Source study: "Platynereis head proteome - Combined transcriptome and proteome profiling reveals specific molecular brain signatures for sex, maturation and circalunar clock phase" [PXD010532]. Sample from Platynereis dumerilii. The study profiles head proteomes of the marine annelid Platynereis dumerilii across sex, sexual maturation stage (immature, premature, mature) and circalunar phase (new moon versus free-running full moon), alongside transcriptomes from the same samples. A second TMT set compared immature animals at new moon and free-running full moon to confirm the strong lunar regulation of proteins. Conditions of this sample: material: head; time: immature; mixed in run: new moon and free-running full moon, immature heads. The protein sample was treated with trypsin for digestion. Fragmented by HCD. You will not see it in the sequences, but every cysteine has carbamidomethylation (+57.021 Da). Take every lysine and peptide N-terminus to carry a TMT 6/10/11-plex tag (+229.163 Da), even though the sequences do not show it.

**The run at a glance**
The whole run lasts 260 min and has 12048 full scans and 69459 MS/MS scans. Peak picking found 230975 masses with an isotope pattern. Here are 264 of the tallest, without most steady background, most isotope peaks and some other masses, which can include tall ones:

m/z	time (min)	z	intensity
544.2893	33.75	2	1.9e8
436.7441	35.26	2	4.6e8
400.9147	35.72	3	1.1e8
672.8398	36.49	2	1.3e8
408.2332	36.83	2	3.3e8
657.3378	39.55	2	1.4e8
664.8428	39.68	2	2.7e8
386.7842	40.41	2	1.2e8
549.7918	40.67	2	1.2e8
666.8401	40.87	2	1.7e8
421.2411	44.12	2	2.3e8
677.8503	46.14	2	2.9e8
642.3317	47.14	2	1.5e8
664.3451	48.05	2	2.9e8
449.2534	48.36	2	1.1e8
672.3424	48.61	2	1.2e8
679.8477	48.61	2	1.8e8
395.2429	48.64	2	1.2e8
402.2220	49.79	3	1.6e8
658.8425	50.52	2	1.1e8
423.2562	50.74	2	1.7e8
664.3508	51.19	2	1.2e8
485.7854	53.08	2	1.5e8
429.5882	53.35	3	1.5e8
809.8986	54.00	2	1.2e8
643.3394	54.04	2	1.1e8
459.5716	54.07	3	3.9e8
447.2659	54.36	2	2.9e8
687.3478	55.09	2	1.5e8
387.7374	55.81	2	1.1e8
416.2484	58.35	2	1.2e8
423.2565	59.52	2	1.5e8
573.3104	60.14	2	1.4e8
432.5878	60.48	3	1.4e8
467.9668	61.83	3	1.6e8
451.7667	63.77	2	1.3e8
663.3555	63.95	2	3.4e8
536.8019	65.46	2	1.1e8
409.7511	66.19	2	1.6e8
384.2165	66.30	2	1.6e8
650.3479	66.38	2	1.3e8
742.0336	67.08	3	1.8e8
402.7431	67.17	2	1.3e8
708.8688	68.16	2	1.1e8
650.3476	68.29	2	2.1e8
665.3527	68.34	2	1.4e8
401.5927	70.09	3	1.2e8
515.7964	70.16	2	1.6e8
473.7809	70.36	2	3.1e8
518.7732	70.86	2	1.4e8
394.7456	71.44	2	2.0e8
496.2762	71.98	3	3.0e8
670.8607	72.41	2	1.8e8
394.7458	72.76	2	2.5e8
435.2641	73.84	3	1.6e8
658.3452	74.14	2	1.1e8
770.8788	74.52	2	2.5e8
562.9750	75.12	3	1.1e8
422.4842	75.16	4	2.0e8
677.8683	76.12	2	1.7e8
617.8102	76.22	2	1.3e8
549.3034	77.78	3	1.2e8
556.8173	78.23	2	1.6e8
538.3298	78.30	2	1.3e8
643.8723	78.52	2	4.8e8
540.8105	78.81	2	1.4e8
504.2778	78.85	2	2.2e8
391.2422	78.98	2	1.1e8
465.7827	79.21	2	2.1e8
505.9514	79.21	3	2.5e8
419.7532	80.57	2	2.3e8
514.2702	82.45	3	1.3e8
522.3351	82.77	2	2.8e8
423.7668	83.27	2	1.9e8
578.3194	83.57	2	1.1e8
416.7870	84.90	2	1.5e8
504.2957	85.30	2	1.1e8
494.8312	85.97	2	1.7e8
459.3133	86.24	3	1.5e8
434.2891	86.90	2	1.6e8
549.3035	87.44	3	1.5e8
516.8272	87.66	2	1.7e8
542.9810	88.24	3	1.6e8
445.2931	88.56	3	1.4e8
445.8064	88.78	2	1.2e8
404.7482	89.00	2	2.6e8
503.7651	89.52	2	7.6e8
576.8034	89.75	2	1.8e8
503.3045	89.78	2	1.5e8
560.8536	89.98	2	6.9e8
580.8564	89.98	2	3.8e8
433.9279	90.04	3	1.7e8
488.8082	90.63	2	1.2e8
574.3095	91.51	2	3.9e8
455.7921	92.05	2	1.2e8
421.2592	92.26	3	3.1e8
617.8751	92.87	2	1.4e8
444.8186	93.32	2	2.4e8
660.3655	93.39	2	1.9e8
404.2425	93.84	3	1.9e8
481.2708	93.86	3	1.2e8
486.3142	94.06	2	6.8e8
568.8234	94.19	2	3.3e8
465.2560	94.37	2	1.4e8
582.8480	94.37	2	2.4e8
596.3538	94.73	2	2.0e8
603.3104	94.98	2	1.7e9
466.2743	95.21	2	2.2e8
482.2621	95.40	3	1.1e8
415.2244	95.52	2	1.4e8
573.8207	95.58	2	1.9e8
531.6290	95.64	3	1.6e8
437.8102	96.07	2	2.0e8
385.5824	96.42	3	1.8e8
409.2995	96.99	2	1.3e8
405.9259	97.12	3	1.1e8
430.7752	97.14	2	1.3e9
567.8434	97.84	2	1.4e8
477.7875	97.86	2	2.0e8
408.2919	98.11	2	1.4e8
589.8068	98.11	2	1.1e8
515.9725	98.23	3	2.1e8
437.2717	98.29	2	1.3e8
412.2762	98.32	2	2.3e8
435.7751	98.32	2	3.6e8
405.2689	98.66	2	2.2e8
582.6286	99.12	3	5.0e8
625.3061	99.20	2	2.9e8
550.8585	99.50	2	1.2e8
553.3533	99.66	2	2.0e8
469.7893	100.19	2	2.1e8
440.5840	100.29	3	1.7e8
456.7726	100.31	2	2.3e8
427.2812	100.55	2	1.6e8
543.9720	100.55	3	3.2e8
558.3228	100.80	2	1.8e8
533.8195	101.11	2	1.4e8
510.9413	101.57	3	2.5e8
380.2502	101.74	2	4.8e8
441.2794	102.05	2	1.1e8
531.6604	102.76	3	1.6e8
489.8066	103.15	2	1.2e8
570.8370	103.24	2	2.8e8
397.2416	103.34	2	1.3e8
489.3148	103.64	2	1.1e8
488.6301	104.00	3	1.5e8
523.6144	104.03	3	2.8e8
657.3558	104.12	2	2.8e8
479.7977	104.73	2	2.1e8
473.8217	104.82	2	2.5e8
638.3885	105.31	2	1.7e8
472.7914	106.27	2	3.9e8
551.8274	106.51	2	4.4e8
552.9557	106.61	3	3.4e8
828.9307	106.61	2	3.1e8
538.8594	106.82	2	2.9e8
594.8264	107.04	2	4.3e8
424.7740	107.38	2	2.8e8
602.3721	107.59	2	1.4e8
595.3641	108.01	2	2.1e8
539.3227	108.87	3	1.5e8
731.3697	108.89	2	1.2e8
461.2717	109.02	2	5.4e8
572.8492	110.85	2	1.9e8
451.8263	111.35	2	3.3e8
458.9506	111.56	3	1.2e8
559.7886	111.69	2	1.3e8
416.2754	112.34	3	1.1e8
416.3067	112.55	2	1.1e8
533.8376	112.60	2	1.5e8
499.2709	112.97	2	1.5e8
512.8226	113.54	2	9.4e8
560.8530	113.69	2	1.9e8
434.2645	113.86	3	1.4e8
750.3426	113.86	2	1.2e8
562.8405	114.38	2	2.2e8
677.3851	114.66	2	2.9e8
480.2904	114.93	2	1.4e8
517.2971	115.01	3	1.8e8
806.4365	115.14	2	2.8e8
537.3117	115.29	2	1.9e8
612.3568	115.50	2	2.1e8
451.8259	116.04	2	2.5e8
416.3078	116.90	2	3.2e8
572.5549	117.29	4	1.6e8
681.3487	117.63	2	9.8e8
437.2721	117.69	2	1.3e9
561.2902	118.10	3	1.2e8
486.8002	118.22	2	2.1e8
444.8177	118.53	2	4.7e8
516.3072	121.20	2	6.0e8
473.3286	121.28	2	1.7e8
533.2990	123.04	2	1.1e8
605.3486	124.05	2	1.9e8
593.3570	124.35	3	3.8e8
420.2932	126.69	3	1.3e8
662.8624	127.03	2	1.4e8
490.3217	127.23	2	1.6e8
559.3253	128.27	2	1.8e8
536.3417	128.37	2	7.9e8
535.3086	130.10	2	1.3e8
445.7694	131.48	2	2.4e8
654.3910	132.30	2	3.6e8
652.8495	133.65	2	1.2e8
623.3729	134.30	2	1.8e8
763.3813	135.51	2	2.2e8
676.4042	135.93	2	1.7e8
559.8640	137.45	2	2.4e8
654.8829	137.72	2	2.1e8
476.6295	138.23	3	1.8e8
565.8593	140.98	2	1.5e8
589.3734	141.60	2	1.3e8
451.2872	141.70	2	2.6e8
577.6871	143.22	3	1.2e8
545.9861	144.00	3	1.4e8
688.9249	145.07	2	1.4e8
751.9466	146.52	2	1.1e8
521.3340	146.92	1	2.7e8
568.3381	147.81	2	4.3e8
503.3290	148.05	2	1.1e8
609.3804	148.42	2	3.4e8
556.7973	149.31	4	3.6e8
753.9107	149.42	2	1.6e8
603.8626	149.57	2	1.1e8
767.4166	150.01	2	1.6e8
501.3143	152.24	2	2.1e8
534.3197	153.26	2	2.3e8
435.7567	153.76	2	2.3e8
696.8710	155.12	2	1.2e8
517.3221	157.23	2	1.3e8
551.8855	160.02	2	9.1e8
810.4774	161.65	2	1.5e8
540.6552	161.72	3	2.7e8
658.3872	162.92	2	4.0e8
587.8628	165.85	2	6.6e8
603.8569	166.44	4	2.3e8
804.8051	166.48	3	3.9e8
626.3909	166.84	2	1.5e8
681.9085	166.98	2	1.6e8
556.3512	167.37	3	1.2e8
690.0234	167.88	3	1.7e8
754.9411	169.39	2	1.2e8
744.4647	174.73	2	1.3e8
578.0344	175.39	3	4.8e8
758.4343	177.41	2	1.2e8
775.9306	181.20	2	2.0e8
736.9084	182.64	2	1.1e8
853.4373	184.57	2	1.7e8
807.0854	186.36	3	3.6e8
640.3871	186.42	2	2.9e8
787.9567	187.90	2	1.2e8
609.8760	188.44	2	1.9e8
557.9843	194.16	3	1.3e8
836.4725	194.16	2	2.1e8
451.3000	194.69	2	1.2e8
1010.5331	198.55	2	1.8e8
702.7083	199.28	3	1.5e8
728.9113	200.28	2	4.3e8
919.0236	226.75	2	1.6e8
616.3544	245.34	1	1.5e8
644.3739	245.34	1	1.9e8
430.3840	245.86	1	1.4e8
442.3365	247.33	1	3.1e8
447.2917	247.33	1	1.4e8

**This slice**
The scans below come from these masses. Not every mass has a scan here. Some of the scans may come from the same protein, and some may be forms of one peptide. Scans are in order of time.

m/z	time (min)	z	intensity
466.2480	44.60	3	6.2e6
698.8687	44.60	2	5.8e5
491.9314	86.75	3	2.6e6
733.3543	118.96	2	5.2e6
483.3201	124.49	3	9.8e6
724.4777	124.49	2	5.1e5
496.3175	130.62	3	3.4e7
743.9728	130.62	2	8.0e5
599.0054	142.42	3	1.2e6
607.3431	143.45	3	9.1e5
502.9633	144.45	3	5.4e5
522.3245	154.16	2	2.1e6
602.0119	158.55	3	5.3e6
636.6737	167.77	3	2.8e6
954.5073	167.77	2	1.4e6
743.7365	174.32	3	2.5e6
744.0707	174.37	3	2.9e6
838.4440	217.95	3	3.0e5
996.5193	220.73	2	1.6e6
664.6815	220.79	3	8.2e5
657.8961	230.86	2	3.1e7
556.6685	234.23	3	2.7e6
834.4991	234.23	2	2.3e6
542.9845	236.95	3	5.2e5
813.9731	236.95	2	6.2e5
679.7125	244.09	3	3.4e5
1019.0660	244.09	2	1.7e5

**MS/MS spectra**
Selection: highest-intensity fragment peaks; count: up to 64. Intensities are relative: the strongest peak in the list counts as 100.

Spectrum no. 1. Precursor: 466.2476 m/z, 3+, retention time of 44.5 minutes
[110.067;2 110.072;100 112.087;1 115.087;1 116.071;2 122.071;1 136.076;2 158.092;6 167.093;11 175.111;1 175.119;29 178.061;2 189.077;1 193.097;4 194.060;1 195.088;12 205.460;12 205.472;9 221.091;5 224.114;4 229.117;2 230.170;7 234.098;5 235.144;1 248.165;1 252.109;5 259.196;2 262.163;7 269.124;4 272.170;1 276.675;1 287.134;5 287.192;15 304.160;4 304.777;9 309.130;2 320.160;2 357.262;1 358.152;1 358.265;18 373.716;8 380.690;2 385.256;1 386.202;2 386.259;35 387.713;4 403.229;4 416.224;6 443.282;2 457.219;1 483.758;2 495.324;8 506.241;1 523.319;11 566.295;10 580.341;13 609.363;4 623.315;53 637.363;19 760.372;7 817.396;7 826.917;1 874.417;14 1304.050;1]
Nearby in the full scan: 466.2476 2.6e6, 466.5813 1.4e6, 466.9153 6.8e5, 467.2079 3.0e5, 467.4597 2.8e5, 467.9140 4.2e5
Fragment ions:
m/z 110.072: immonium H
m/z 112.087: immonium R-NH3
m/z 136.076: immonium Y
m/z 158.092: y1-NH3
m/z 167.093: internal HG-CO
m/z 175.119: y1
m/z 193.097: internal GY-CO
m/z 195.088: internal HG
m/z 221.091: internal GY
m/z 229.117: internal VE
m/z 230.170: whole tag
m/z 252.109: internal HGG
m/z 259.196: a1
m/z 262.163: b3²⁺
m/z 287.134: y2-NH3
m/z 287.192: b1
m/z 304.160: y2
m/z 309.130: internal GGHG
m/z 320.160: internal GYV
m/z 358.152: internal HGY
m/z 358.265: a2
m/z 380.690: y6²⁺
m/z 386.202: y3-NH3
m/z 386.259: b2
m/z 387.713: b6²⁺
m/z 403.229: y3
m/z 416.224: b7²⁺
m/z 457.219: internal HGYV
m/z 495.324: a3
m/z 506.241: y9²⁺
m/z 523.319: b3
m/z 566.295: y4
m/z 580.341: b4
m/z 609.363: a5
m/z 623.315: y5
m/z 637.363: b5
m/z 760.372: y6
m/z 817.396: y7
m/z 874.417: y8
Top candidate: GVHGGHGYVER
ID confidence: confident, 99%
Source protein: Cora (A0A2H5BFD8, Platynereis dumerilii)

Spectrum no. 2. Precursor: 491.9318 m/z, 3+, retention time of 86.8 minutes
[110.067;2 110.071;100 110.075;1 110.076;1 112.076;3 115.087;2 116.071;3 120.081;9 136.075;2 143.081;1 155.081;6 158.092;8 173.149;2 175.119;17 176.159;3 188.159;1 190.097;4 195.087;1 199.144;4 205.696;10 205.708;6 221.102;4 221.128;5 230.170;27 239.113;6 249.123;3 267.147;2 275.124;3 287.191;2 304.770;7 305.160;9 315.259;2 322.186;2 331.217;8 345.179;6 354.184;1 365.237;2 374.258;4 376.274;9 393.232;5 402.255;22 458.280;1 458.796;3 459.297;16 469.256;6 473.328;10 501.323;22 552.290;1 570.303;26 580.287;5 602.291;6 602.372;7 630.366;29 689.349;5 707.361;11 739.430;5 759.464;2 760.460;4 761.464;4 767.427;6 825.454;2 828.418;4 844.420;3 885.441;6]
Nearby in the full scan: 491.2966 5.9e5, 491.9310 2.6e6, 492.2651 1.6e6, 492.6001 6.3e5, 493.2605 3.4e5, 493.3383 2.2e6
Fragment ions:
m/z 110.071: immonium H
m/z 120.081: immonium F
m/z 158.092: y1-NH3
m/z 175.119: y1
m/z 221.102: internal HT-H2O
m/z 221.128: internal TF-CO
m/z 230.170: whole tag
m/z 239.113: internal HT
m/z 249.123: internal TF
m/z 275.124: internal HH
m/z 305.160: y2-NH3
m/z 322.186: y2
m/z 331.217: b1
m/z 345.179: y5-H2O²⁺
m/z 354.184: y5²⁺
m/z 374.258: a2
m/z 402.255: b2
m/z 469.256: y3
m/z 473.328: a3
m/z 501.323: b3
m/z 552.290: y4-H2O
m/z 570.303: y4
m/z 602.372: a4
m/z 630.366: b4
m/z 689.349: y5-H2O
m/z 707.361: y5
m/z 739.430: a5
m/z 767.427: b5
m/z 844.420: y6
Top candidate: TAVEHHTFFR
ID confidence: confident, 99%
Source protein: Cora (A0A2H5BFD8, Platynereis dumerilii)

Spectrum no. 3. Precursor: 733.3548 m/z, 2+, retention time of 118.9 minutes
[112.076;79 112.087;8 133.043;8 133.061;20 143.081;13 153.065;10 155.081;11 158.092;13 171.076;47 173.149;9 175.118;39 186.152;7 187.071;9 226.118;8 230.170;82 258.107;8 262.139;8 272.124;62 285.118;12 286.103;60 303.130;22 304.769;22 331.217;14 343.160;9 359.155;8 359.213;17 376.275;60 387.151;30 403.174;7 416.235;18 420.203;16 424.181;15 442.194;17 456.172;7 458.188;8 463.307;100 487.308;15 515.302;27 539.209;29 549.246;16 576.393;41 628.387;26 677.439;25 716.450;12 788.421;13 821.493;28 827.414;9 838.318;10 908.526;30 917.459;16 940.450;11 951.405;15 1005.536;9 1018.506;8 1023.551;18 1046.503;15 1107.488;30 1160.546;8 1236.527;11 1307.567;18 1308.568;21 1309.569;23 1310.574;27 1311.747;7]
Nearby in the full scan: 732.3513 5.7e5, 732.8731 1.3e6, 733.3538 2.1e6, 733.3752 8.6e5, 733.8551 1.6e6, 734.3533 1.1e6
Fragment ions:
m/z 112.087: immonium R-NH3
m/z 133.043: immonium C(cam)
m/z 158.092: y1-NH3
m/z 175.118: y1
m/z 230.170: whole tag
m/z 331.217: a1
m/z 359.213: b1
m/z 403.174: y3-NH3
m/z 416.235: b2
m/z 420.203: y3
m/z 487.308: a3
m/z 515.302: b3
m/z 549.246: y4
m/z 628.387: b4
m/z 788.421: b5
m/z 838.318: y6
m/z 917.459: b6
m/z 951.405: y7
m/z 1018.506: a7
m/z 1046.503: b7
m/z 1107.488: y9
m/z 1160.546: b8
Top candidate: EGVLCEENMR
ID confidence: confident, 99%
Source protein: Elongation factor-2 (Q2N194, Platynereis dumerilii)

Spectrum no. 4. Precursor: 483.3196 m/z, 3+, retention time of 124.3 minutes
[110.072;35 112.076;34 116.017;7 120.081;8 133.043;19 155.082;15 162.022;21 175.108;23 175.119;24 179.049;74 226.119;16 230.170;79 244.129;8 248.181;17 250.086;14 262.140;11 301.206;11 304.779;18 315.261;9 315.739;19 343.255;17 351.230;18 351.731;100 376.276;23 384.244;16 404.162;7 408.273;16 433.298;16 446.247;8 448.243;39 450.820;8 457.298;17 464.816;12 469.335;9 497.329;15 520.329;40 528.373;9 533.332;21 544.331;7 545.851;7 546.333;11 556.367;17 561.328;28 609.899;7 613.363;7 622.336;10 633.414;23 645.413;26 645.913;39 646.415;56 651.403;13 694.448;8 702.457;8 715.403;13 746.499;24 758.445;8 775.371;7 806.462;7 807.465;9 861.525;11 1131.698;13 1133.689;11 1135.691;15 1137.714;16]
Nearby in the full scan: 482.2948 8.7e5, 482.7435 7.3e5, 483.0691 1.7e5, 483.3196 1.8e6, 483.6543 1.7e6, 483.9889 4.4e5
Fragment ions:
m/z 230.170: whole tag
m/z 351.731: b2²⁺
m/z 376.276: y1
m/z 408.273: b3²⁺
m/z 433.298: y2
m/z 464.816: b4²⁺
m/z 520.329: y3
m/z 633.414: y4
m/z 702.457: b2
m/z 746.499: y5
m/z 861.525: y6
Top candidate: KDILSGK
ID confidence: confident, 99%
Source protein: Cora (A0A2H5BFD8, Platynereis dumerilii)

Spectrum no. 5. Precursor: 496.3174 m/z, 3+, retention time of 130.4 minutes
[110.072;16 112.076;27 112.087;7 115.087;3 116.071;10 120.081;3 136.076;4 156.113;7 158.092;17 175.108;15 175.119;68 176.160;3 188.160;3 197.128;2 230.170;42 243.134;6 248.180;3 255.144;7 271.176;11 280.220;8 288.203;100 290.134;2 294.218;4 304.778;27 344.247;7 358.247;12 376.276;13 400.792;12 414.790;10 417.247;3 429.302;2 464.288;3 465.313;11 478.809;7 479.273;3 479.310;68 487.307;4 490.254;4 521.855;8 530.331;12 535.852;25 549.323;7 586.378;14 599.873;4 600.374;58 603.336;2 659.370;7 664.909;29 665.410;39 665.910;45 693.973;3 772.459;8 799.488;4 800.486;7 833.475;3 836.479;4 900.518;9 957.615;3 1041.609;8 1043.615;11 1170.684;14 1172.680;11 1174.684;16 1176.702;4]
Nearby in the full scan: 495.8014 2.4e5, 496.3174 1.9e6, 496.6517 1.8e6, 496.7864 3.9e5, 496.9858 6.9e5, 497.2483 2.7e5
Fragment ions:
m/z 112.087: immonium R-NH3
m/z 158.092: y1-NH3
m/z 175.119: y1
m/z 230.170: whole tag
m/z 243.134: internal EI
m/z 271.176: y2-NH3
m/z 288.203: y2
m/z 358.247: b2²⁺
m/z 417.247: y3
m/z 479.310: b4²⁺
m/z 487.307: internal KE
m/z 530.331: y4
m/z 535.852: b5²⁺
m/z 600.374: b6²⁺
m/z 772.459: y6
m/z 957.615: b4
Top candidate: QKEIIELR
ID confidence: probable, 90%
Other contenders: QKIEIELR (unlikely, 5%)
The order of two neighbouring residues is in doubt.

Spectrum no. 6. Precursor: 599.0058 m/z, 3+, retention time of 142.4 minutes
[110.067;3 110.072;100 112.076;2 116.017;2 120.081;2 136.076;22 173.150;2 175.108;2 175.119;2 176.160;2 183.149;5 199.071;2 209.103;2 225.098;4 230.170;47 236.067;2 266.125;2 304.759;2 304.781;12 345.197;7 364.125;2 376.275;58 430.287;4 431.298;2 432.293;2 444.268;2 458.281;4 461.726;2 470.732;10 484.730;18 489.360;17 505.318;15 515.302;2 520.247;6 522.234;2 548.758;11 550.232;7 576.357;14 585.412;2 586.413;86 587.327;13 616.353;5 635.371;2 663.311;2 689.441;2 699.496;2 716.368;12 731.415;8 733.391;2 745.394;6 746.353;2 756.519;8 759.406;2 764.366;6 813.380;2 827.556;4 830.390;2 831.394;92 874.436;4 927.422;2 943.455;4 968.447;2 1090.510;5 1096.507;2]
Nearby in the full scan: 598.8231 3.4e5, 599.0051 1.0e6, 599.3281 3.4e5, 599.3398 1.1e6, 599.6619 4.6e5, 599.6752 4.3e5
Fragment ions:
m/z 110.072: immonium H
m/z 209.103: internal HA
m/z 230.170: whole tag
m/z 266.125: internal HAG
m/z 345.197: b1
m/z 376.275: y1
m/z 430.287: a2
m/z 458.281: b2
m/z 484.730: b6²⁺
m/z 489.360: y2
m/z 520.247: b7²⁺
m/z 548.758: b8²⁺
m/z 586.413: y3
m/z 587.327: b3
m/z 699.496: y4
m/z 716.368: b4
m/z 756.519: y5
m/z 813.380: b5-H2O
m/z 827.556: y6
m/z 831.394: b5
m/z 968.447: b6
m/z 1096.507: b8
Top candidate: DLEEDHAGIPLK
ID confidence: confident, 99%
Source protein: Elongation factor-2 (Q2N194, Platynereis dumerilii)

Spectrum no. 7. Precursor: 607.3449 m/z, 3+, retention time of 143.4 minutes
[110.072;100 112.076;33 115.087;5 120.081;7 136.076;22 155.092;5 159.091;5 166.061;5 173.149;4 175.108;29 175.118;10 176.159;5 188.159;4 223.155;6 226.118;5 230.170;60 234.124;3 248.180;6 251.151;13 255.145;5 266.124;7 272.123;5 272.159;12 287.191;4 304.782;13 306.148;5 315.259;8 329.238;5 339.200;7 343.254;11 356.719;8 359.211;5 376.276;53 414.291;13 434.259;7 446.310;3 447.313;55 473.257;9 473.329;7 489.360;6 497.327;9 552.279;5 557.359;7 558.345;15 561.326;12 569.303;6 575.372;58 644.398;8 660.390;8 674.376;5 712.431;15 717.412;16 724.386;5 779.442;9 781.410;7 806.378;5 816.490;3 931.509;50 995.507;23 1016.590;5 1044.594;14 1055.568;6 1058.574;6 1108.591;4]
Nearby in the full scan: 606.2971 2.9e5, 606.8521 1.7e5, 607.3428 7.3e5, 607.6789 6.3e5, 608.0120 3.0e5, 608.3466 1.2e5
Fragment ions:
m/z 110.072: immonium H
m/z 136.076: immonium Y
m/z 223.155: internal LH-CO
m/z 230.170: whole tag
m/z 251.151: internal LH
m/z 266.124: internal HQ
m/z 272.123: internal GVD
m/z 315.259: a1
m/z 343.254: b1
m/z 356.719: y4²⁺
m/z 376.276: y1
m/z 414.291: b2
m/z 447.313: y2
m/z 497.327: b3-CH4SO
m/z 557.359: y3-H2O
m/z 558.345: y3-NH3
m/z 561.326: b3
m/z 575.372: y3
m/z 660.390: b4-CH4SO
m/z 712.431: y4
m/z 717.412: b5-CH4SO
m/z 724.386: b4
m/z 781.410: b5
m/z 931.509: b7-CH4SO
m/z 995.507: b7
m/z 1044.594: b8-CH4SO
m/z 1108.591: b8
Top candidate: LAM[Oxidation]YGVDLHQAK
ID confidence: confident, 99%
Source protein: Cora (A0A2H5BFD8, Platynereis dumerilii)

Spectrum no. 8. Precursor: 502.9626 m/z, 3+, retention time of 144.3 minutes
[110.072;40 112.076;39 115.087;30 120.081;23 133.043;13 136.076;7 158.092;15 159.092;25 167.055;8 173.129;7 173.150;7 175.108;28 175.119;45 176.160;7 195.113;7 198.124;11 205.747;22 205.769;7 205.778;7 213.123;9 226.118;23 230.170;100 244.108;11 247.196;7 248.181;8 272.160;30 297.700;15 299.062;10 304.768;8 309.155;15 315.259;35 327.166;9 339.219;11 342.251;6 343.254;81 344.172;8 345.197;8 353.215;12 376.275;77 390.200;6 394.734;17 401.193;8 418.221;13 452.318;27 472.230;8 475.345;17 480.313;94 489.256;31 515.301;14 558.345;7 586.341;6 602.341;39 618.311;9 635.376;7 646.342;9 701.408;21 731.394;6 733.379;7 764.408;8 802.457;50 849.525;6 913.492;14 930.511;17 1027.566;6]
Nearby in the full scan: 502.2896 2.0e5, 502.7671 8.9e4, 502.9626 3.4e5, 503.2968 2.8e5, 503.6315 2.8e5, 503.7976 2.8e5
Fragment ions:
m/z 110.072: immonium H
m/z 158.092: y1-NH3
m/z 159.092: immonium W
m/z 175.119: y1
m/z 198.124: internal PQ-CO
m/z 226.118: internal PQ
m/z 230.170: whole tag
m/z 244.108: internal GW
m/z 309.155: internal PQT-H2O
m/z 315.259: a1
m/z 327.166: internal PQT
m/z 343.254: b1
m/z 344.172: y2-NH3
m/z 353.215: b4²⁺
m/z 394.734: b5-H2O²⁺
m/z 401.193: y3-NH3
m/z 418.221: y3
m/z 452.318: a2
m/z 472.230: y4-NH3
m/z 480.313: b2
m/z 489.256: y4
m/z 602.341: y5
m/z 701.408: y6
m/z 802.457: y7
m/z 913.492: y8-NH3
m/z 930.511: y8
m/z 1027.566: y9
Top candidate: IHPQTVIAGWR
ID confidence: confident, 99%
Source protein: Chaperonin complex component TCP-1 beta subunit (Q2N199, Platynereis dumerilii)

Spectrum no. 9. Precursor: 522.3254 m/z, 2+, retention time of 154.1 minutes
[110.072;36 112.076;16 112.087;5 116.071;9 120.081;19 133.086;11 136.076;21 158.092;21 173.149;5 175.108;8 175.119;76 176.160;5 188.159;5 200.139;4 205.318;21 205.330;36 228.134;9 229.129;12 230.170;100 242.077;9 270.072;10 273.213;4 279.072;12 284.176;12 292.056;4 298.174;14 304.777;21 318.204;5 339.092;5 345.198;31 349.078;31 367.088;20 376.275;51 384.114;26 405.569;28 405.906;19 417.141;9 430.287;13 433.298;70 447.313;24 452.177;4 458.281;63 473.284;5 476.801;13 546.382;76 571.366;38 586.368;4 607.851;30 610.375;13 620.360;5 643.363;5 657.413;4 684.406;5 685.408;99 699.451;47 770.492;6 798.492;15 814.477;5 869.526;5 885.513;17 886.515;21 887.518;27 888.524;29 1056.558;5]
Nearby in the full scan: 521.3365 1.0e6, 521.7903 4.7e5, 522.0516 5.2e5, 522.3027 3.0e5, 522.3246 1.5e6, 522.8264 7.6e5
Fragment ions:
m/z 112.087: immonium R-NH3
m/z 158.092: y1-NH3
m/z 175.119: y1
m/z 229.129: y2-NH3
m/z 230.170: whole tag
m/z 345.198: b1
m/z 430.287: a2
m/z 458.281: b2
m/z 473.284: y4
m/z 571.366: b3
m/z 586.368: y5
m/z 657.413: a4
m/z 685.408: b4
m/z 699.451: y6
m/z 770.492: a5
m/z 798.492: b5
m/z 869.526: b6
Top candidate: DLLNIAR
ID confidence: confident, 98%
Source protein: Chaperonin complex component TCP-1 beta subunit (Q2N199, Platynereis dumerilii)

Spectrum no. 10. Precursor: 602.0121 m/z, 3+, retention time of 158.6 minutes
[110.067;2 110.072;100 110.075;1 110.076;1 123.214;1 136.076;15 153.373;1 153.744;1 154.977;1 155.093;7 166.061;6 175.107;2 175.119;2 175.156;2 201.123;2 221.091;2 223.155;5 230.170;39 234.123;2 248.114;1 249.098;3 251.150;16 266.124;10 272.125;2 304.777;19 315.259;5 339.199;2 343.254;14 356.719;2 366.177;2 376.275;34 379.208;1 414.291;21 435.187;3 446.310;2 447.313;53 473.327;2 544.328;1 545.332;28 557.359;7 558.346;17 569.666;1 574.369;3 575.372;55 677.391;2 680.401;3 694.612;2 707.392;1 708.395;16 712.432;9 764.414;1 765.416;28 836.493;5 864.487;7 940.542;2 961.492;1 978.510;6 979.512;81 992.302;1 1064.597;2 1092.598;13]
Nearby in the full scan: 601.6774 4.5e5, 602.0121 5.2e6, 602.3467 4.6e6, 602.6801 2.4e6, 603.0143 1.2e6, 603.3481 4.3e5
Against scan 7, this peptide measures about 16.00 Da lighter. Recurring here: that scan's b1, b2, y1, y2, y3, y4 and y4²⁺. Shifted by that mass: scan 7's b3 to 545.332, b4 to 708.395, b5 to 765.416, b7 to 979.512, b8 to 1092.598.
Fragment ions:
m/z 110.072: immonium H
m/z 136.076: immonium Y
m/z 221.091: internal YG
m/z 223.155: internal LH-CO
m/z 230.170: whole tag
m/z 251.150: internal LH
m/z 266.124: internal HQ
m/z 272.125: internal GVD
m/z 315.259: a1
m/z 343.254: b1
m/z 356.719: y4²⁺
m/z 366.177: internal DLH
m/z 376.275: y1
m/z 379.208: internal LHQ
m/z 414.291: b2
m/z 435.187: internal YGVD
m/z 447.313: y2
m/z 545.332: b3
m/z 557.359: y3-H2O
m/z 558.346: y3-NH3
m/z 575.372: y3
m/z 680.401: a4
m/z 708.395: b4
m/z 712.432: y4
m/z 765.416: b5
m/z 836.493: a6
m/z 864.487: b6
m/z 940.542: y6
m/z 979.512: b7
m/z 1064.597: a8
m/z 1092.598: b8
Top candidate: LAMYGVDLHQAK
ID confidence: confident, 99%
Source protein: Cora (A0A2H5BFD8, Platynereis dumerilii)

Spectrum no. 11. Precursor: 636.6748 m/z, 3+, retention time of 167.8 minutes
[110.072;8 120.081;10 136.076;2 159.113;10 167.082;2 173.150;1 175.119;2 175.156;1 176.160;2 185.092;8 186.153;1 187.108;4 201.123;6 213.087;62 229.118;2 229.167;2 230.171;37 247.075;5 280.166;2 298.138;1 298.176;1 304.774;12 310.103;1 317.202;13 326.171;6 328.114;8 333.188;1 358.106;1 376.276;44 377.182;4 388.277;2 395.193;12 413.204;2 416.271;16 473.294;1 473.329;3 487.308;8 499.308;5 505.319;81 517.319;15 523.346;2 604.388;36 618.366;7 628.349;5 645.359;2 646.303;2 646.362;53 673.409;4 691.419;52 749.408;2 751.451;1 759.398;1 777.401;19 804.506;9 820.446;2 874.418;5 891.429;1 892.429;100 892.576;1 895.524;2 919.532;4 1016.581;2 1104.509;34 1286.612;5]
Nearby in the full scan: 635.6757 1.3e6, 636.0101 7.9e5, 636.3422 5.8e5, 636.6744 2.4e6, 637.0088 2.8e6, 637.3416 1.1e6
Fragment ions:
m/z 159.113: internal SV-CO
m/z 185.092: internal DP-CO
m/z 187.108: internal SV
m/z 201.123: internal VT
m/z 213.087: internal DP
m/z 229.118: internal DL
m/z 230.171: whole tag
m/z 247.075: internal MD
m/z 317.202: b1
m/z 326.171: internal PDL
m/z 328.114: internal DPD
m/z 376.276: y1
m/z 388.277: a2
m/z 413.204: internal PDLS
m/z 416.271: b2
m/z 487.308: y2-H2O
m/z 499.308: b3-H2O
m/z 505.319: y2
m/z 517.319: b3
m/z 604.388: y3
m/z 618.366: a4
m/z 628.349: b4-H2O
m/z 646.362: b4
m/z 673.409: y4-H2O
m/z 691.419: y4
m/z 749.408: a5
m/z 759.398: b5-H2O
m/z 777.401: b5
m/z 804.506: y5
m/z 874.418: b6-H2O
m/z 892.429: b6
m/z 919.532: y6
m/z 1016.581: y7
m/z 1104.509: b8
m/z 1286.612: b10-H2O
Top candidate: SVTEMDPDLSVEK
ID confidence: confident, 99%
Source protein: Cora (A0A2H5BFD8, Platynereis dumerilii)

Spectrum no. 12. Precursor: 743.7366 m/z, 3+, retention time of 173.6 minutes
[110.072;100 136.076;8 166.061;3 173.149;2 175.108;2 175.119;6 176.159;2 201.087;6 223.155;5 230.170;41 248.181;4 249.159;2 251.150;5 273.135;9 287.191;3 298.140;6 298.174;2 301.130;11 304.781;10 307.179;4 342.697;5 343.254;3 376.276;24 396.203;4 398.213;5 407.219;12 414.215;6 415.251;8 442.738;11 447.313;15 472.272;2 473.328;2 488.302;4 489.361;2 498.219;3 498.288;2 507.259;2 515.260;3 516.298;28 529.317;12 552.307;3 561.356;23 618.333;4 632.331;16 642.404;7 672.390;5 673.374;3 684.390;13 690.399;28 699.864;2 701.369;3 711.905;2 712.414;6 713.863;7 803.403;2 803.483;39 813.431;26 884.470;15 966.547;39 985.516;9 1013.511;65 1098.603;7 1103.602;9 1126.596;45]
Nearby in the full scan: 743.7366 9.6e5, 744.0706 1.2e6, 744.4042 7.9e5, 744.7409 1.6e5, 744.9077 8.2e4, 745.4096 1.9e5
Fragment ions:
m/z 110.072: immonium H
m/z 136.076: immonium Y
m/z 201.087: internal AE
m/z 223.155: internal LH-CO
m/z 230.170: whole tag
m/z 251.150: internal LH
m/z 273.135: internal HY-CO
m/z 287.191: b1
m/z 298.140: internal PAE
m/z 301.130: internal HY
m/z 376.276: y1
m/z 414.215: internal LHY
m/z 415.251: b2
m/z 447.313: y2
m/z 488.302: a3
m/z 498.219: internal PAEAE
m/z 498.288: b3-H2O
m/z 516.298: b3
m/z 552.307: y7²⁺
m/z 561.356: y3
m/z 632.331: b10²⁺
m/z 672.390: y4-H2O
m/z 673.374: y9²⁺
m/z 684.390: b5
m/z 690.399: y4
m/z 713.863: b11²⁺
m/z 803.483: y5
m/z 813.431: b6
m/z 884.470: b7
m/z 966.547: y6
m/z 985.516: a8
m/z 1013.511: b8
m/z 1098.603: a9
m/z 1103.602: y7
m/z 1126.596: b9
Top candidate: GQTPAEAELHYLENAK
ID confidence: confident, 99%
Source protein: Cora (A0A2H5BFD8, Platynereis dumerilii)

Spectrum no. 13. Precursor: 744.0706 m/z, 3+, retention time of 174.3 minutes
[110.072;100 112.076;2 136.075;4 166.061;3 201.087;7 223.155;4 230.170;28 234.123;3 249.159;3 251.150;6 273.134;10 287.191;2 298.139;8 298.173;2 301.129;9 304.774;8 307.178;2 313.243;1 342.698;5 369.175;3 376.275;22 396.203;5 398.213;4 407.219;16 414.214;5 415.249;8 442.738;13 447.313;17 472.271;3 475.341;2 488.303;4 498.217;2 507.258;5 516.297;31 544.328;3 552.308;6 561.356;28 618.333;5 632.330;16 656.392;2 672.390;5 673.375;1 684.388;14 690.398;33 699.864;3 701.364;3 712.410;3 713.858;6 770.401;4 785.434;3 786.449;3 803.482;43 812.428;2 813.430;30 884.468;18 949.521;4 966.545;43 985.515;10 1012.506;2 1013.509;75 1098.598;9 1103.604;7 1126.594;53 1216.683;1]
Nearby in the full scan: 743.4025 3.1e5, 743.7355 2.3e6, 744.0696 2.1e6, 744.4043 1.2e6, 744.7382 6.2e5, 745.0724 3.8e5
Fragment ions:
m/z 110.072: immonium H
m/z 136.075: immonium Y
m/z 201.087: internal AE
m/z 223.155: internal LH-CO
m/z 230.170: whole tag
m/z 251.150: internal LH
m/z 273.134: internal HY-CO
m/z 287.191: b1
m/z 298.139: internal PAE
m/z 301.129: internal HY
m/z 369.175: internal PAEA
m/z 376.275: y1
m/z 414.214: internal LHY
m/z 415.249: b2
m/z 447.313: y2
m/z 488.303: a3
m/z 498.217: internal PAEAE
m/z 516.297: b3
m/z 544.328: y3-NH3
m/z 552.308: y7²⁺
m/z 561.356: y3
m/z 632.330: b10²⁺
m/z 656.392: a5
m/z 672.390: y4-H2O
m/z 673.375: y9²⁺
m/z 684.388: b5
m/z 690.398: y4
m/z 713.858: b11²⁺
m/z 770.401: b12²⁺
m/z 785.434: a6
m/z 786.449: y5-NH3
m/z 803.482: y5
m/z 813.430: b6
m/z 884.468: b7
m/z 949.521: y6-NH3
m/z 966.545: y6
m/z 985.515: a8
m/z 1013.509: b8
m/z 1098.598: a9
m/z 1103.604: y7
m/z 1126.594: b9
m/z 1216.683: y8
Top candidate: GQTPAEAELHYLENAK selected as M+1
ID confidence: confident, 99%
Source protein: Cora (A0A2H5BFD8, Platynereis dumerilii)

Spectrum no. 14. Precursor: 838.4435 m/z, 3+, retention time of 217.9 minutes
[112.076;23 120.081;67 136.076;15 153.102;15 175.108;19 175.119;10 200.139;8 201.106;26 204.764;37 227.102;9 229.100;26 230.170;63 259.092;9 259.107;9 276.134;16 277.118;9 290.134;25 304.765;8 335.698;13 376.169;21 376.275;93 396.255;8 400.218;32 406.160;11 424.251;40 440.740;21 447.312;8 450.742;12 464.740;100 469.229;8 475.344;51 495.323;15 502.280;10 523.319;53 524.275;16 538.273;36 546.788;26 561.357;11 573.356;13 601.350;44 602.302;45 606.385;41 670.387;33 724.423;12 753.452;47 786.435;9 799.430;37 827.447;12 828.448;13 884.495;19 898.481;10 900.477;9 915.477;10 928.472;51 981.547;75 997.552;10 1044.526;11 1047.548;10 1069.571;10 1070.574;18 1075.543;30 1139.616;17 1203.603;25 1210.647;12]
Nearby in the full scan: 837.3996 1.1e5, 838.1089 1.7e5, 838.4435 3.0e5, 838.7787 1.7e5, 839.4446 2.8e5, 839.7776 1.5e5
Fragment ions:
m/z 120.081: immonium F
m/z 201.106: internal PM-CO
m/z 229.100: internal PM
m/z 230.170: whole tag
m/z 259.092: internal EE
m/z 259.107: internal FE-H2O
m/z 276.134: internal FQ
m/z 277.118: internal FE
m/z 335.698: b4²⁺
m/z 376.169: internal PMF
m/z 376.275: y1
m/z 396.255: a2
m/z 400.218: b5²⁺
m/z 406.160: internal FEE
m/z 424.251: b2
m/z 464.740: b6²⁺
m/z 475.344: y2
m/z 495.323: a3
m/z 523.319: b3
m/z 538.273: b7²⁺
m/z 602.302: b8²⁺
m/z 606.385: y3
m/z 670.387: b4
m/z 753.452: y4
m/z 799.430: b5
m/z 884.495: y5
m/z 900.477: a6
m/z 928.472: b6
m/z 981.547: y6
m/z 1047.548: a7
m/z 1075.543: b7
m/z 1139.616: y8
m/z 1203.603: b8
m/z 1210.647: y9
Top candidate: GHVFEEFQVAGTPMFMVK selected as M+1
ID confidence: confident, 99%
Source protein: Elongation factor-2 (Q2N194, Platynereis dumerilii)

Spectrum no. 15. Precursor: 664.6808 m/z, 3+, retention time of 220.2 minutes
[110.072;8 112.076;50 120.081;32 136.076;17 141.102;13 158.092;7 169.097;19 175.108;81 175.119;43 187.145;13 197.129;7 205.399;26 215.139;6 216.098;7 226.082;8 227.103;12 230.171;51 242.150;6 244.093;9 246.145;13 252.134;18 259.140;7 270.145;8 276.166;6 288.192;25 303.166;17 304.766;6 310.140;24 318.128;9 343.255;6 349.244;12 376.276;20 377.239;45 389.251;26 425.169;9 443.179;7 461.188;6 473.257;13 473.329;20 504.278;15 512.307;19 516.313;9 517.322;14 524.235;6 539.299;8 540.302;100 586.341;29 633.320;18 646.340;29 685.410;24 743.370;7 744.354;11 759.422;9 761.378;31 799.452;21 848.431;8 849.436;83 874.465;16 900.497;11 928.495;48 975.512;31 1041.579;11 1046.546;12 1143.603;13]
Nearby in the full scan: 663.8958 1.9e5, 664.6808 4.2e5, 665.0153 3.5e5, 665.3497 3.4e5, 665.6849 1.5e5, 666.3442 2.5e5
Fragment ions:
m/z 120.081: immonium F
m/z 136.076: immonium Y
m/z 141.102: internal PA-CO
m/z 158.092: y1-NH3
m/z 169.097: internal PA
m/z 175.119: y1
m/z 187.145: internal TL-CO
m/z 197.129: internal TL-H2O
m/z 215.139: internal TL
m/z 230.171: whole tag
m/z 242.150: internal LQ
m/z 252.134: internal PAT-H2O
m/z 259.140: y2-NH3
m/z 270.145: internal PAT
m/z 276.166: y2
m/z 310.140: internal PPD
m/z 349.244: a1
m/z 377.239: b1
m/z 389.251: y3
m/z 504.278: y4
m/z 512.307: a2
m/z 540.302: b2
m/z 633.320: y5
m/z 743.370: y6-H2O
m/z 744.354: y6-NH3
m/z 761.378: y6
m/z 849.436: b5
m/z 874.465: y7
m/z 975.512: y8
m/z 1046.546: y9
m/z 1143.603: y10
Top candidate: FYPPDPATLQEDLTR
ID confidence: confident, 99%
Source protein: Cora (A0A2H5BFD8, Platynereis dumerilii)

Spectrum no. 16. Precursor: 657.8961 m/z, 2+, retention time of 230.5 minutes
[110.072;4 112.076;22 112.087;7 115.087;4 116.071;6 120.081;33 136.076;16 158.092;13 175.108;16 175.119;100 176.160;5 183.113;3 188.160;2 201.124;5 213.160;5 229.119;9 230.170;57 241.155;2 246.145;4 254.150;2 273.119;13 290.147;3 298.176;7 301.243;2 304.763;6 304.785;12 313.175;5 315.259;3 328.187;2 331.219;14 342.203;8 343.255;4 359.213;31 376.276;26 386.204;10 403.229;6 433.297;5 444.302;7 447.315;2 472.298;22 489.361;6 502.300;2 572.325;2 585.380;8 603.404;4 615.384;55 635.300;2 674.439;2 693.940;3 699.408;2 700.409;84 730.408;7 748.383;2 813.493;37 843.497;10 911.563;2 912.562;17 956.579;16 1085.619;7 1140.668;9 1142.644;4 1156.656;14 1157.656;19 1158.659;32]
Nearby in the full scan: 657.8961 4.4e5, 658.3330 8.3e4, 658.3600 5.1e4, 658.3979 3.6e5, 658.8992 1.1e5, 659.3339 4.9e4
Fragment ions:
m/z 112.087: immonium R-NH3
m/z 158.092: y1-NH3
m/z 175.119: y1
m/z 201.124: internal ID-CO
m/z 213.160: internal LV
m/z 229.119: internal ID
m/z 230.170: whole tag
m/z 273.119: y2-NH3
m/z 290.147: y2
m/z 328.187: internal DLV
m/z 331.219: a1
m/z 342.203: internal LID
m/z 359.213: b1
m/z 386.204: y3-NH3
m/z 403.229: y3
m/z 444.302: a2
m/z 472.298: b2
m/z 502.300: y4
m/z 585.380: b3
m/z 615.384: y5
m/z 700.409: b4
m/z 730.408: y6
m/z 813.493: b5
m/z 843.497: y7
m/z 912.562: b6
m/z 956.579: y8
m/z 1140.668: b8
Top candidate: ELIDLVLDR
ID confidence: confident, 99%
Source protein: Tubulin alpha chain (tuba, Q2WBY7, Platynereis dumerilii)

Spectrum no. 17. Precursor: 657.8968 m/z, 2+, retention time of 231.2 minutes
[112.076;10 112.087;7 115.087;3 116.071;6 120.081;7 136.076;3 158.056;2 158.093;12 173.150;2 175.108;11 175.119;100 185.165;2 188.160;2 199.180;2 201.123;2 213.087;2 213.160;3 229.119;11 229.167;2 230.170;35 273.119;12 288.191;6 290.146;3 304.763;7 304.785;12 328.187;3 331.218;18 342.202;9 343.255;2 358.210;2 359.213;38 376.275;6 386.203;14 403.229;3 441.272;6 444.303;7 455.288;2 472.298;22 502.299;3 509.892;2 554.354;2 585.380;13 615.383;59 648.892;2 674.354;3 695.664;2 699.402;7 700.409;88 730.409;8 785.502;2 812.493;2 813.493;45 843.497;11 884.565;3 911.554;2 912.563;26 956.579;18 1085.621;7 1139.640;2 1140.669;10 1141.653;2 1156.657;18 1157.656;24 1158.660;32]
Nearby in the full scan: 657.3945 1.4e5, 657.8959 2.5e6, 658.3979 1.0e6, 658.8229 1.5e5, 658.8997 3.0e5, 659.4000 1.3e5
Same precursor as scan 16. The peaks in common include scan 16's y1, y2, y3, y4, y5, y6, y7 and y8.
Fragment ions:
m/z 112.087: immonium R-NH3
m/z 158.093: y1-NH3
m/z 175.119: y1
m/z 185.165: internal LV-CO
m/z 201.123: internal ID-CO
m/z 213.160: internal LV
m/z 229.119: internal ID
m/z 230.170: whole tag
m/z 273.119: y2-NH3
m/z 290.146: y2
m/z 328.187: internal DLV
m/z 331.218: a1
m/z 342.202: internal LID
m/z 359.213: b1
m/z 386.203: y3-NH3
m/z 403.229: y3
m/z 441.272: internal IDLV
m/z 444.303: a2
m/z 455.288: internal LIDL
m/z 472.298: b2
m/z 502.299: y4
m/z 585.380: b3
m/z 615.383: y5
m/z 648.892: prec-H2O²⁺
m/z 700.409: b4
m/z 730.409: y6
m/z 785.502: a5
m/z 813.493: b5
m/z 843.497: y7
m/z 884.565: a6
m/z 912.563: b6
m/z 956.579: y8
m/z 1140.669: b8
Top candidate: ELIDLVLDR
ID confidence: confident, 99%
Source protein: Tubulin alpha chain (tuba, Q2WBY7, Platynereis dumerilii)

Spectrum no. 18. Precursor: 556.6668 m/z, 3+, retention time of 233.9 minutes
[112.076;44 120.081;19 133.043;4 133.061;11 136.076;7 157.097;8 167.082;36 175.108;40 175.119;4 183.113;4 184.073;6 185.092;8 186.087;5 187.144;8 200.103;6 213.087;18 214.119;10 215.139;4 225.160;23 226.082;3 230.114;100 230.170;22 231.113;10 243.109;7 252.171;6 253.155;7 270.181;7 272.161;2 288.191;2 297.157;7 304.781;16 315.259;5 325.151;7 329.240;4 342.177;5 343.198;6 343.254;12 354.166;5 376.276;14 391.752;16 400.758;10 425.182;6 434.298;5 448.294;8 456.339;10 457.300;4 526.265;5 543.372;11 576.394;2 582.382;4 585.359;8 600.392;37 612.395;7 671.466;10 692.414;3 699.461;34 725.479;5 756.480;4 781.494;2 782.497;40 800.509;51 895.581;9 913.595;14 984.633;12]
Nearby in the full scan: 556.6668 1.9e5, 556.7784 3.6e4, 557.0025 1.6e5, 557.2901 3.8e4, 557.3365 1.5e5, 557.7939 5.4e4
Fragment ions:
m/z 133.061: y1
m/z 157.097: internal GV
m/z 186.087: internal QG
m/z 187.144: internal TI-CO
m/z 200.103: internal AQ
m/z 213.087: y2-NH3
m/z 214.119: internal GGV
m/z 215.139: internal TI
m/z 230.114: y2
m/z 230.170: whole tag
m/z 243.109: internal QGG
m/z 270.181: internal GVL
m/z 315.259: a1
m/z 342.177: internal QGGV
m/z 343.198: y3
m/z 343.254: b1
m/z 456.339: b2
m/z 543.372: b3
m/z 582.382: b4-H2O
m/z 600.392: b4
m/z 671.466: a5
m/z 699.461: b5
m/z 782.497: b6-H2O
m/z 800.509: b6
m/z 895.581: b7-H2O
m/z 913.595: b7
m/z 984.633: b8
Top candidate: LLSGVTIAQGGVLPN
ID confidence: confident, 99%
Source protein: Histone H2A (P19178, Platynereis dumerilii)

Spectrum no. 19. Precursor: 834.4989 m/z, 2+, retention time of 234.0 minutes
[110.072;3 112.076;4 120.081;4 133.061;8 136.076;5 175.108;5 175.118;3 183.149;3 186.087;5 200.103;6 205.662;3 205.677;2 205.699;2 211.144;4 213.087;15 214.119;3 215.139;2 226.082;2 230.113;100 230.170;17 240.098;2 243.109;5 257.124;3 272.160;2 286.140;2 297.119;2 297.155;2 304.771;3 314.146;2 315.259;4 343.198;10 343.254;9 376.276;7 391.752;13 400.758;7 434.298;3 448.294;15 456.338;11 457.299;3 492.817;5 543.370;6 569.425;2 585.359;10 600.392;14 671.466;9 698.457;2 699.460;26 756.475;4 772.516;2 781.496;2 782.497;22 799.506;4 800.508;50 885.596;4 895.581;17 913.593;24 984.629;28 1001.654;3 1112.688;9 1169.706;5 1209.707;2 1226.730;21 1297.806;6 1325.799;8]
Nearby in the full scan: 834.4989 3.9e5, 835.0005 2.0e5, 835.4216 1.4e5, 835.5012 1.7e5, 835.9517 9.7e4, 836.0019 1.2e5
Same neutral mass as scan 18, in a different charge state and at about the same time. The peaks in common include scan 18's b4, b5, b6, b7, b8, y1, y2 and y3.
Fragment ions:
m/z 133.061: y1
m/z 183.149: internal LP-CO
m/z 186.087: internal QG
m/z 200.103: internal AQ
m/z 211.144: internal LP
m/z 213.087: y2-NH3
m/z 214.119: internal GGV
m/z 215.139: internal TI
m/z 230.113: y2
m/z 230.170: whole tag
m/z 243.109: internal QGG
m/z 257.124: internal AQG
m/z 314.146: internal AQGG
m/z 315.259: a1
m/z 343.198: y3
m/z 343.254: b1
m/z 456.338: b2
m/z 543.370: b3
m/z 600.392: b4
m/z 671.466: a5
m/z 699.460: b5
m/z 772.516: a6
m/z 782.497: b6-H2O
m/z 800.508: b6
m/z 885.596: a7
m/z 895.581: b7-H2O
m/z 913.593: b7
m/z 984.629: b8
m/z 1112.688: b9
m/z 1169.706: b10
m/z 1209.707: b11-NH3
m/z 1226.730: b11
m/z 1297.806: a12
m/z 1325.799: b12
Top candidate: LLSGVTIAQGGVLPN
ID confidence: confident, 99%
Source protein: Histone H2A (P19178, Platynereis dumerilii)

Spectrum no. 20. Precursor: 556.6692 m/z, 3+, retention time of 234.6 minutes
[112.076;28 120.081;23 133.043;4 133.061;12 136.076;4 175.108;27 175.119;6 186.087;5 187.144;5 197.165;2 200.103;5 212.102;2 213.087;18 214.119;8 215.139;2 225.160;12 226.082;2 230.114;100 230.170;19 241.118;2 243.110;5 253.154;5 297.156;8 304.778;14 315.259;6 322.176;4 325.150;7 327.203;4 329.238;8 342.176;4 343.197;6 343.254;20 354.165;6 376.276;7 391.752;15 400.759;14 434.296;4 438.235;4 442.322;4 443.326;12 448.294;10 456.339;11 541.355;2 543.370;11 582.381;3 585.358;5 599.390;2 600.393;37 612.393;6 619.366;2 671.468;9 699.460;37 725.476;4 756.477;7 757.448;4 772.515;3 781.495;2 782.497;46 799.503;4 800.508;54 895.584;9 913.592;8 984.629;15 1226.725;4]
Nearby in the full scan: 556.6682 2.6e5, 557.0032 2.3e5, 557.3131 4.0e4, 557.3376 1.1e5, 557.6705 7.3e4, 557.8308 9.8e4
The same neutral mass as scan 19, in a different charge state. The peaks in common include scan 19's b5, b6, b7, b8, b11, y1, y2 and y3.
Fragment ions:
m/z 133.061: y1
m/z 186.087: internal QG
m/z 187.144: internal TI-CO
m/z 200.103: internal AQ
m/z 212.102: y2-H2O
m/z 213.087: y2-NH3
m/z 214.119: internal GGV
m/z 215.139: internal TI
m/z 230.114: y2
m/z 230.170: whole tag
m/z 243.110: internal QGG
m/z 315.259: a1
m/z 327.203: internal GGVL
m/z 342.176: internal QGGV
m/z 343.197: y3
m/z 343.254: b1
m/z 456.339: b2
m/z 543.370: b3
m/z 582.381: b4-H2O
m/z 600.393: b4
m/z 671.468: a5
m/z 699.460: b5
m/z 772.515: a6
m/z 782.497: b6-H2O
m/z 800.508: b6
m/z 895.584: b7-H2O
m/z 913.592: b7
m/z 984.629: b8
m/z 1226.725: b11
Top candidate: LLSGVTIAQGGVLPN
ID confidence: confident, 99%
Source protein: Histone H2A (P19178, Platynereis dumerilii)

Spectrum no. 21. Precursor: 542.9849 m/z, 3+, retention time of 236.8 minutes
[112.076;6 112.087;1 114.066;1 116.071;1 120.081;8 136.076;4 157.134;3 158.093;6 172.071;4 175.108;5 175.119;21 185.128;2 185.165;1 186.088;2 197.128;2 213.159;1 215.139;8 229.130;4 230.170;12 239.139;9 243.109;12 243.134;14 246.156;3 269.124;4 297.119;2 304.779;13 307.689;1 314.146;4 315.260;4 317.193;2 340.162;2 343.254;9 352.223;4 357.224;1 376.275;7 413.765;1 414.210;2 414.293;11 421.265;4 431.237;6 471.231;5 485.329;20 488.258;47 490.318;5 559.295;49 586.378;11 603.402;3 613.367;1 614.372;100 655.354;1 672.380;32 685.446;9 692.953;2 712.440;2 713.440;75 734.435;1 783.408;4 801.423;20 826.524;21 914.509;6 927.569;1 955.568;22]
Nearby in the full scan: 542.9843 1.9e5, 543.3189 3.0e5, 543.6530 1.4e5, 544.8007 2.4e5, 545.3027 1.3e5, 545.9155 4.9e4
Fragment ions:
m/z 112.087: immonium R-NH3
m/z 157.134: internal LA-CO
m/z 158.093: y1-NH3
m/z 172.071: internal GN
m/z 175.119: y1
m/z 185.128: internal LA
m/z 185.165: internal VL-CO
m/z 186.088: internal NA
m/z 213.159: internal VL
m/z 215.139: internal LE-CO
m/z 229.130: y2-NH3
m/z 230.170: whole tag
m/z 243.109: internal AGN
m/z 243.134: internal LE
m/z 246.156: y2
m/z 314.146: internal AGNA
m/z 315.260: a1
m/z 317.193: y3
m/z 343.254: b1
m/z 414.210: y4-NH3
m/z 414.293: b2
m/z 431.237: y4
m/z 471.231: y5-NH3
m/z 485.329: b3
m/z 488.258: y5
m/z 559.295: y6
m/z 586.378: a4
m/z 614.372: b4
m/z 655.354: y7-NH3
m/z 672.380: y7
m/z 685.446: a5
m/z 713.440: b5
m/z 783.408: y8-H2O
m/z 801.423: y8
m/z 826.524: b6
m/z 914.509: y9
m/z 927.569: a7
m/z 955.568: b7
Top candidate: LAAEVLELAGNAAR
ID confidence: confident, 99%
Source protein: Histone H2A (P19178, Platynereis dumerilii)

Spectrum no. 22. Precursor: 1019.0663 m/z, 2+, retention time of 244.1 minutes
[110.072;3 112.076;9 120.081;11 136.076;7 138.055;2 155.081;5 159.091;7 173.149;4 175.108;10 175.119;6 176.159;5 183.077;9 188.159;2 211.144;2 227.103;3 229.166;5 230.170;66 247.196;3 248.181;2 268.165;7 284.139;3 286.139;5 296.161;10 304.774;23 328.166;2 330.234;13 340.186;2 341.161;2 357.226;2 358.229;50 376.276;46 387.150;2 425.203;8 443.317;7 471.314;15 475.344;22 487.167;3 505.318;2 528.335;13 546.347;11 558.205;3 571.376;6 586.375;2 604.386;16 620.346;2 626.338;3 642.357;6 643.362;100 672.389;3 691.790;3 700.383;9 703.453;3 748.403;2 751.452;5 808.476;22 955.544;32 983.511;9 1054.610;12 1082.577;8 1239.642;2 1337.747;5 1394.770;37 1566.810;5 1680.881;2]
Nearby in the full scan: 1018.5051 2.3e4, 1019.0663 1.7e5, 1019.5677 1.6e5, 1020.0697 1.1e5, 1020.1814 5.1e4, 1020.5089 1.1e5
Fragment ions:
m/z 120.081: immonium F
m/z 155.081: internal GP
m/z 159.091: immonium W
m/z 230.170: whole tag
m/z 284.139: internal PW
m/z 286.139: internal IGN[Deamidated]
m/z 330.234: a1
m/z 341.161: internal GPW
m/z 358.229: b1
m/z 376.276: y1
m/z 443.317: a2
m/z 471.314: b2
m/z 475.344: y2
m/z 528.335: b3
m/z 586.375: y3-H2O
m/z 604.386: y3
m/z 626.338: b4-NH3
m/z 643.362: b4
m/z 672.389: a5
m/z 700.383: b5
m/z 751.452: y4
m/z 808.476: y5
m/z 955.544: y6
m/z 983.511: b7
m/z 1054.610: y7
m/z 1082.577: b8
m/z 1337.747: y9
m/z 1394.770: y10
m/z 1566.810: y12
Top candidate: QIGN[Deamidated]GPWVFGFEVK
ID confidence: confident, 99%
Source protein: Cora (A0A2H5BFD8, Platynereis dumerilii)

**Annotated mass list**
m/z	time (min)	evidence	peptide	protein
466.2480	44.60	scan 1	GVHGGHGYVER	Cora (A0A2H5BFD8)
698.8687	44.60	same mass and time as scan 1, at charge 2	GVHGGHGYVER	Cora (A0A2H5BFD8)
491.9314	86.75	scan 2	TAVEHHTFFR	Cora (A0A2H5BFD8)
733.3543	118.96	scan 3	EGVLCEENMR	Elongation factor-2 (Q2N194)
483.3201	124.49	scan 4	KDILSGK	Cora (A0A2H5BFD8)
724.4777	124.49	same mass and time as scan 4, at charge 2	KDILSGK	Cora (A0A2H5BFD8)
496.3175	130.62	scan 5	QKEIIELR	-
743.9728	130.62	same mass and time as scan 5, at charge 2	QKEIIELR	-
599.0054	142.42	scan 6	DLEEDHAGIPLK	Elongation factor-2 (Q2N194)
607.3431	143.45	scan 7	LAM[Oxidation]YGVDLHQAK	Cora (A0A2H5BFD8)
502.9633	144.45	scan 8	IHPQTVIAGWR	Chaperonin complex component TCP-1 beta subunit (Q2N199)
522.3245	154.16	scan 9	DLLNIAR	Chaperonin complex component TCP-1 beta subunit (Q2N199)
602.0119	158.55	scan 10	LAMYGVDLHQAK	Cora (A0A2H5BFD8)
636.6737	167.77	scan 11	SVTEMDPDLSVEK	Cora (A0A2H5BFD8)
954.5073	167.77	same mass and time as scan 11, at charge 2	SVTEMDPDLSVEK	Cora (A0A2H5BFD8)
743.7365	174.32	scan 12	GQTPAEAELHYLENAK	Cora (A0A2H5BFD8)
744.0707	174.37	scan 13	GQTPAEAELHYLENAK selected as M+1	Cora (A0A2H5BFD8)
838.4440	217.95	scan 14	GHVFEEFQVAGTPMFMVK selected as M+1	Elongation factor-2 (Q2N194)
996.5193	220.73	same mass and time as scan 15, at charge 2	FYPPDPATLQEDLTR	Cora (A0A2H5BFD8)
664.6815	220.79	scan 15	FYPPDPATLQEDLTR	Cora (A0A2H5BFD8)
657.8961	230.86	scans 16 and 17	ELIDLVLDR	tuba
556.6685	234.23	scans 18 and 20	LLSGVTIAQGGVLPN	Histone H2A (P19178)
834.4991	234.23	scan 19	LLSGVTIAQGGVLPN	Histone H2A (P19178)
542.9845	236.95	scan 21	LAAEVLELAGNAAR	Histone H2A (P19178)
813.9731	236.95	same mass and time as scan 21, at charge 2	LAAEVLELAGNAAR	Histone H2A (P19178)
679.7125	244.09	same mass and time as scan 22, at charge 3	QIGN[Deamidated]GPWVFGFEVK	Cora (A0A2H5BFD8)
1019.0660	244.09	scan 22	QIGN[Deamidated]GPWVFGFEVK	Cora (A0A2H5BFD8)

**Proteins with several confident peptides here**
- Scans 1, 2, 4, 7, 10, 11, 12, 13, 15 and 22: 8 peptides of Cora (A0A2H5BFD8, Platynereis dumerilii). These scans cover residues 170-198, 207-213, 274-289, 291-302, 377-386, 472-482 and 752-764 of its 774 residues.
- Scans 3, 6 and 14: 3 peptides of Elongation factor-2 (Q2N194, Platynereis dumerilii). These scans cover residues 5-16, 134-143 and 213-230 of its 253 residues.
- Scans 8 and 9: 2 peptides of Chaperonin complex component TCP-1 beta subunit (Q2N199, Platynereis dumerilii). These scans cover residues 71-81 and 108-114 of its 262 residues.
- Scans 18, 19, 20 and 21: 2 peptides of Histone H2A (P19178, Platynereis dumerilii). These scans cover residues 58-71 and 96-110 of its 124 residues.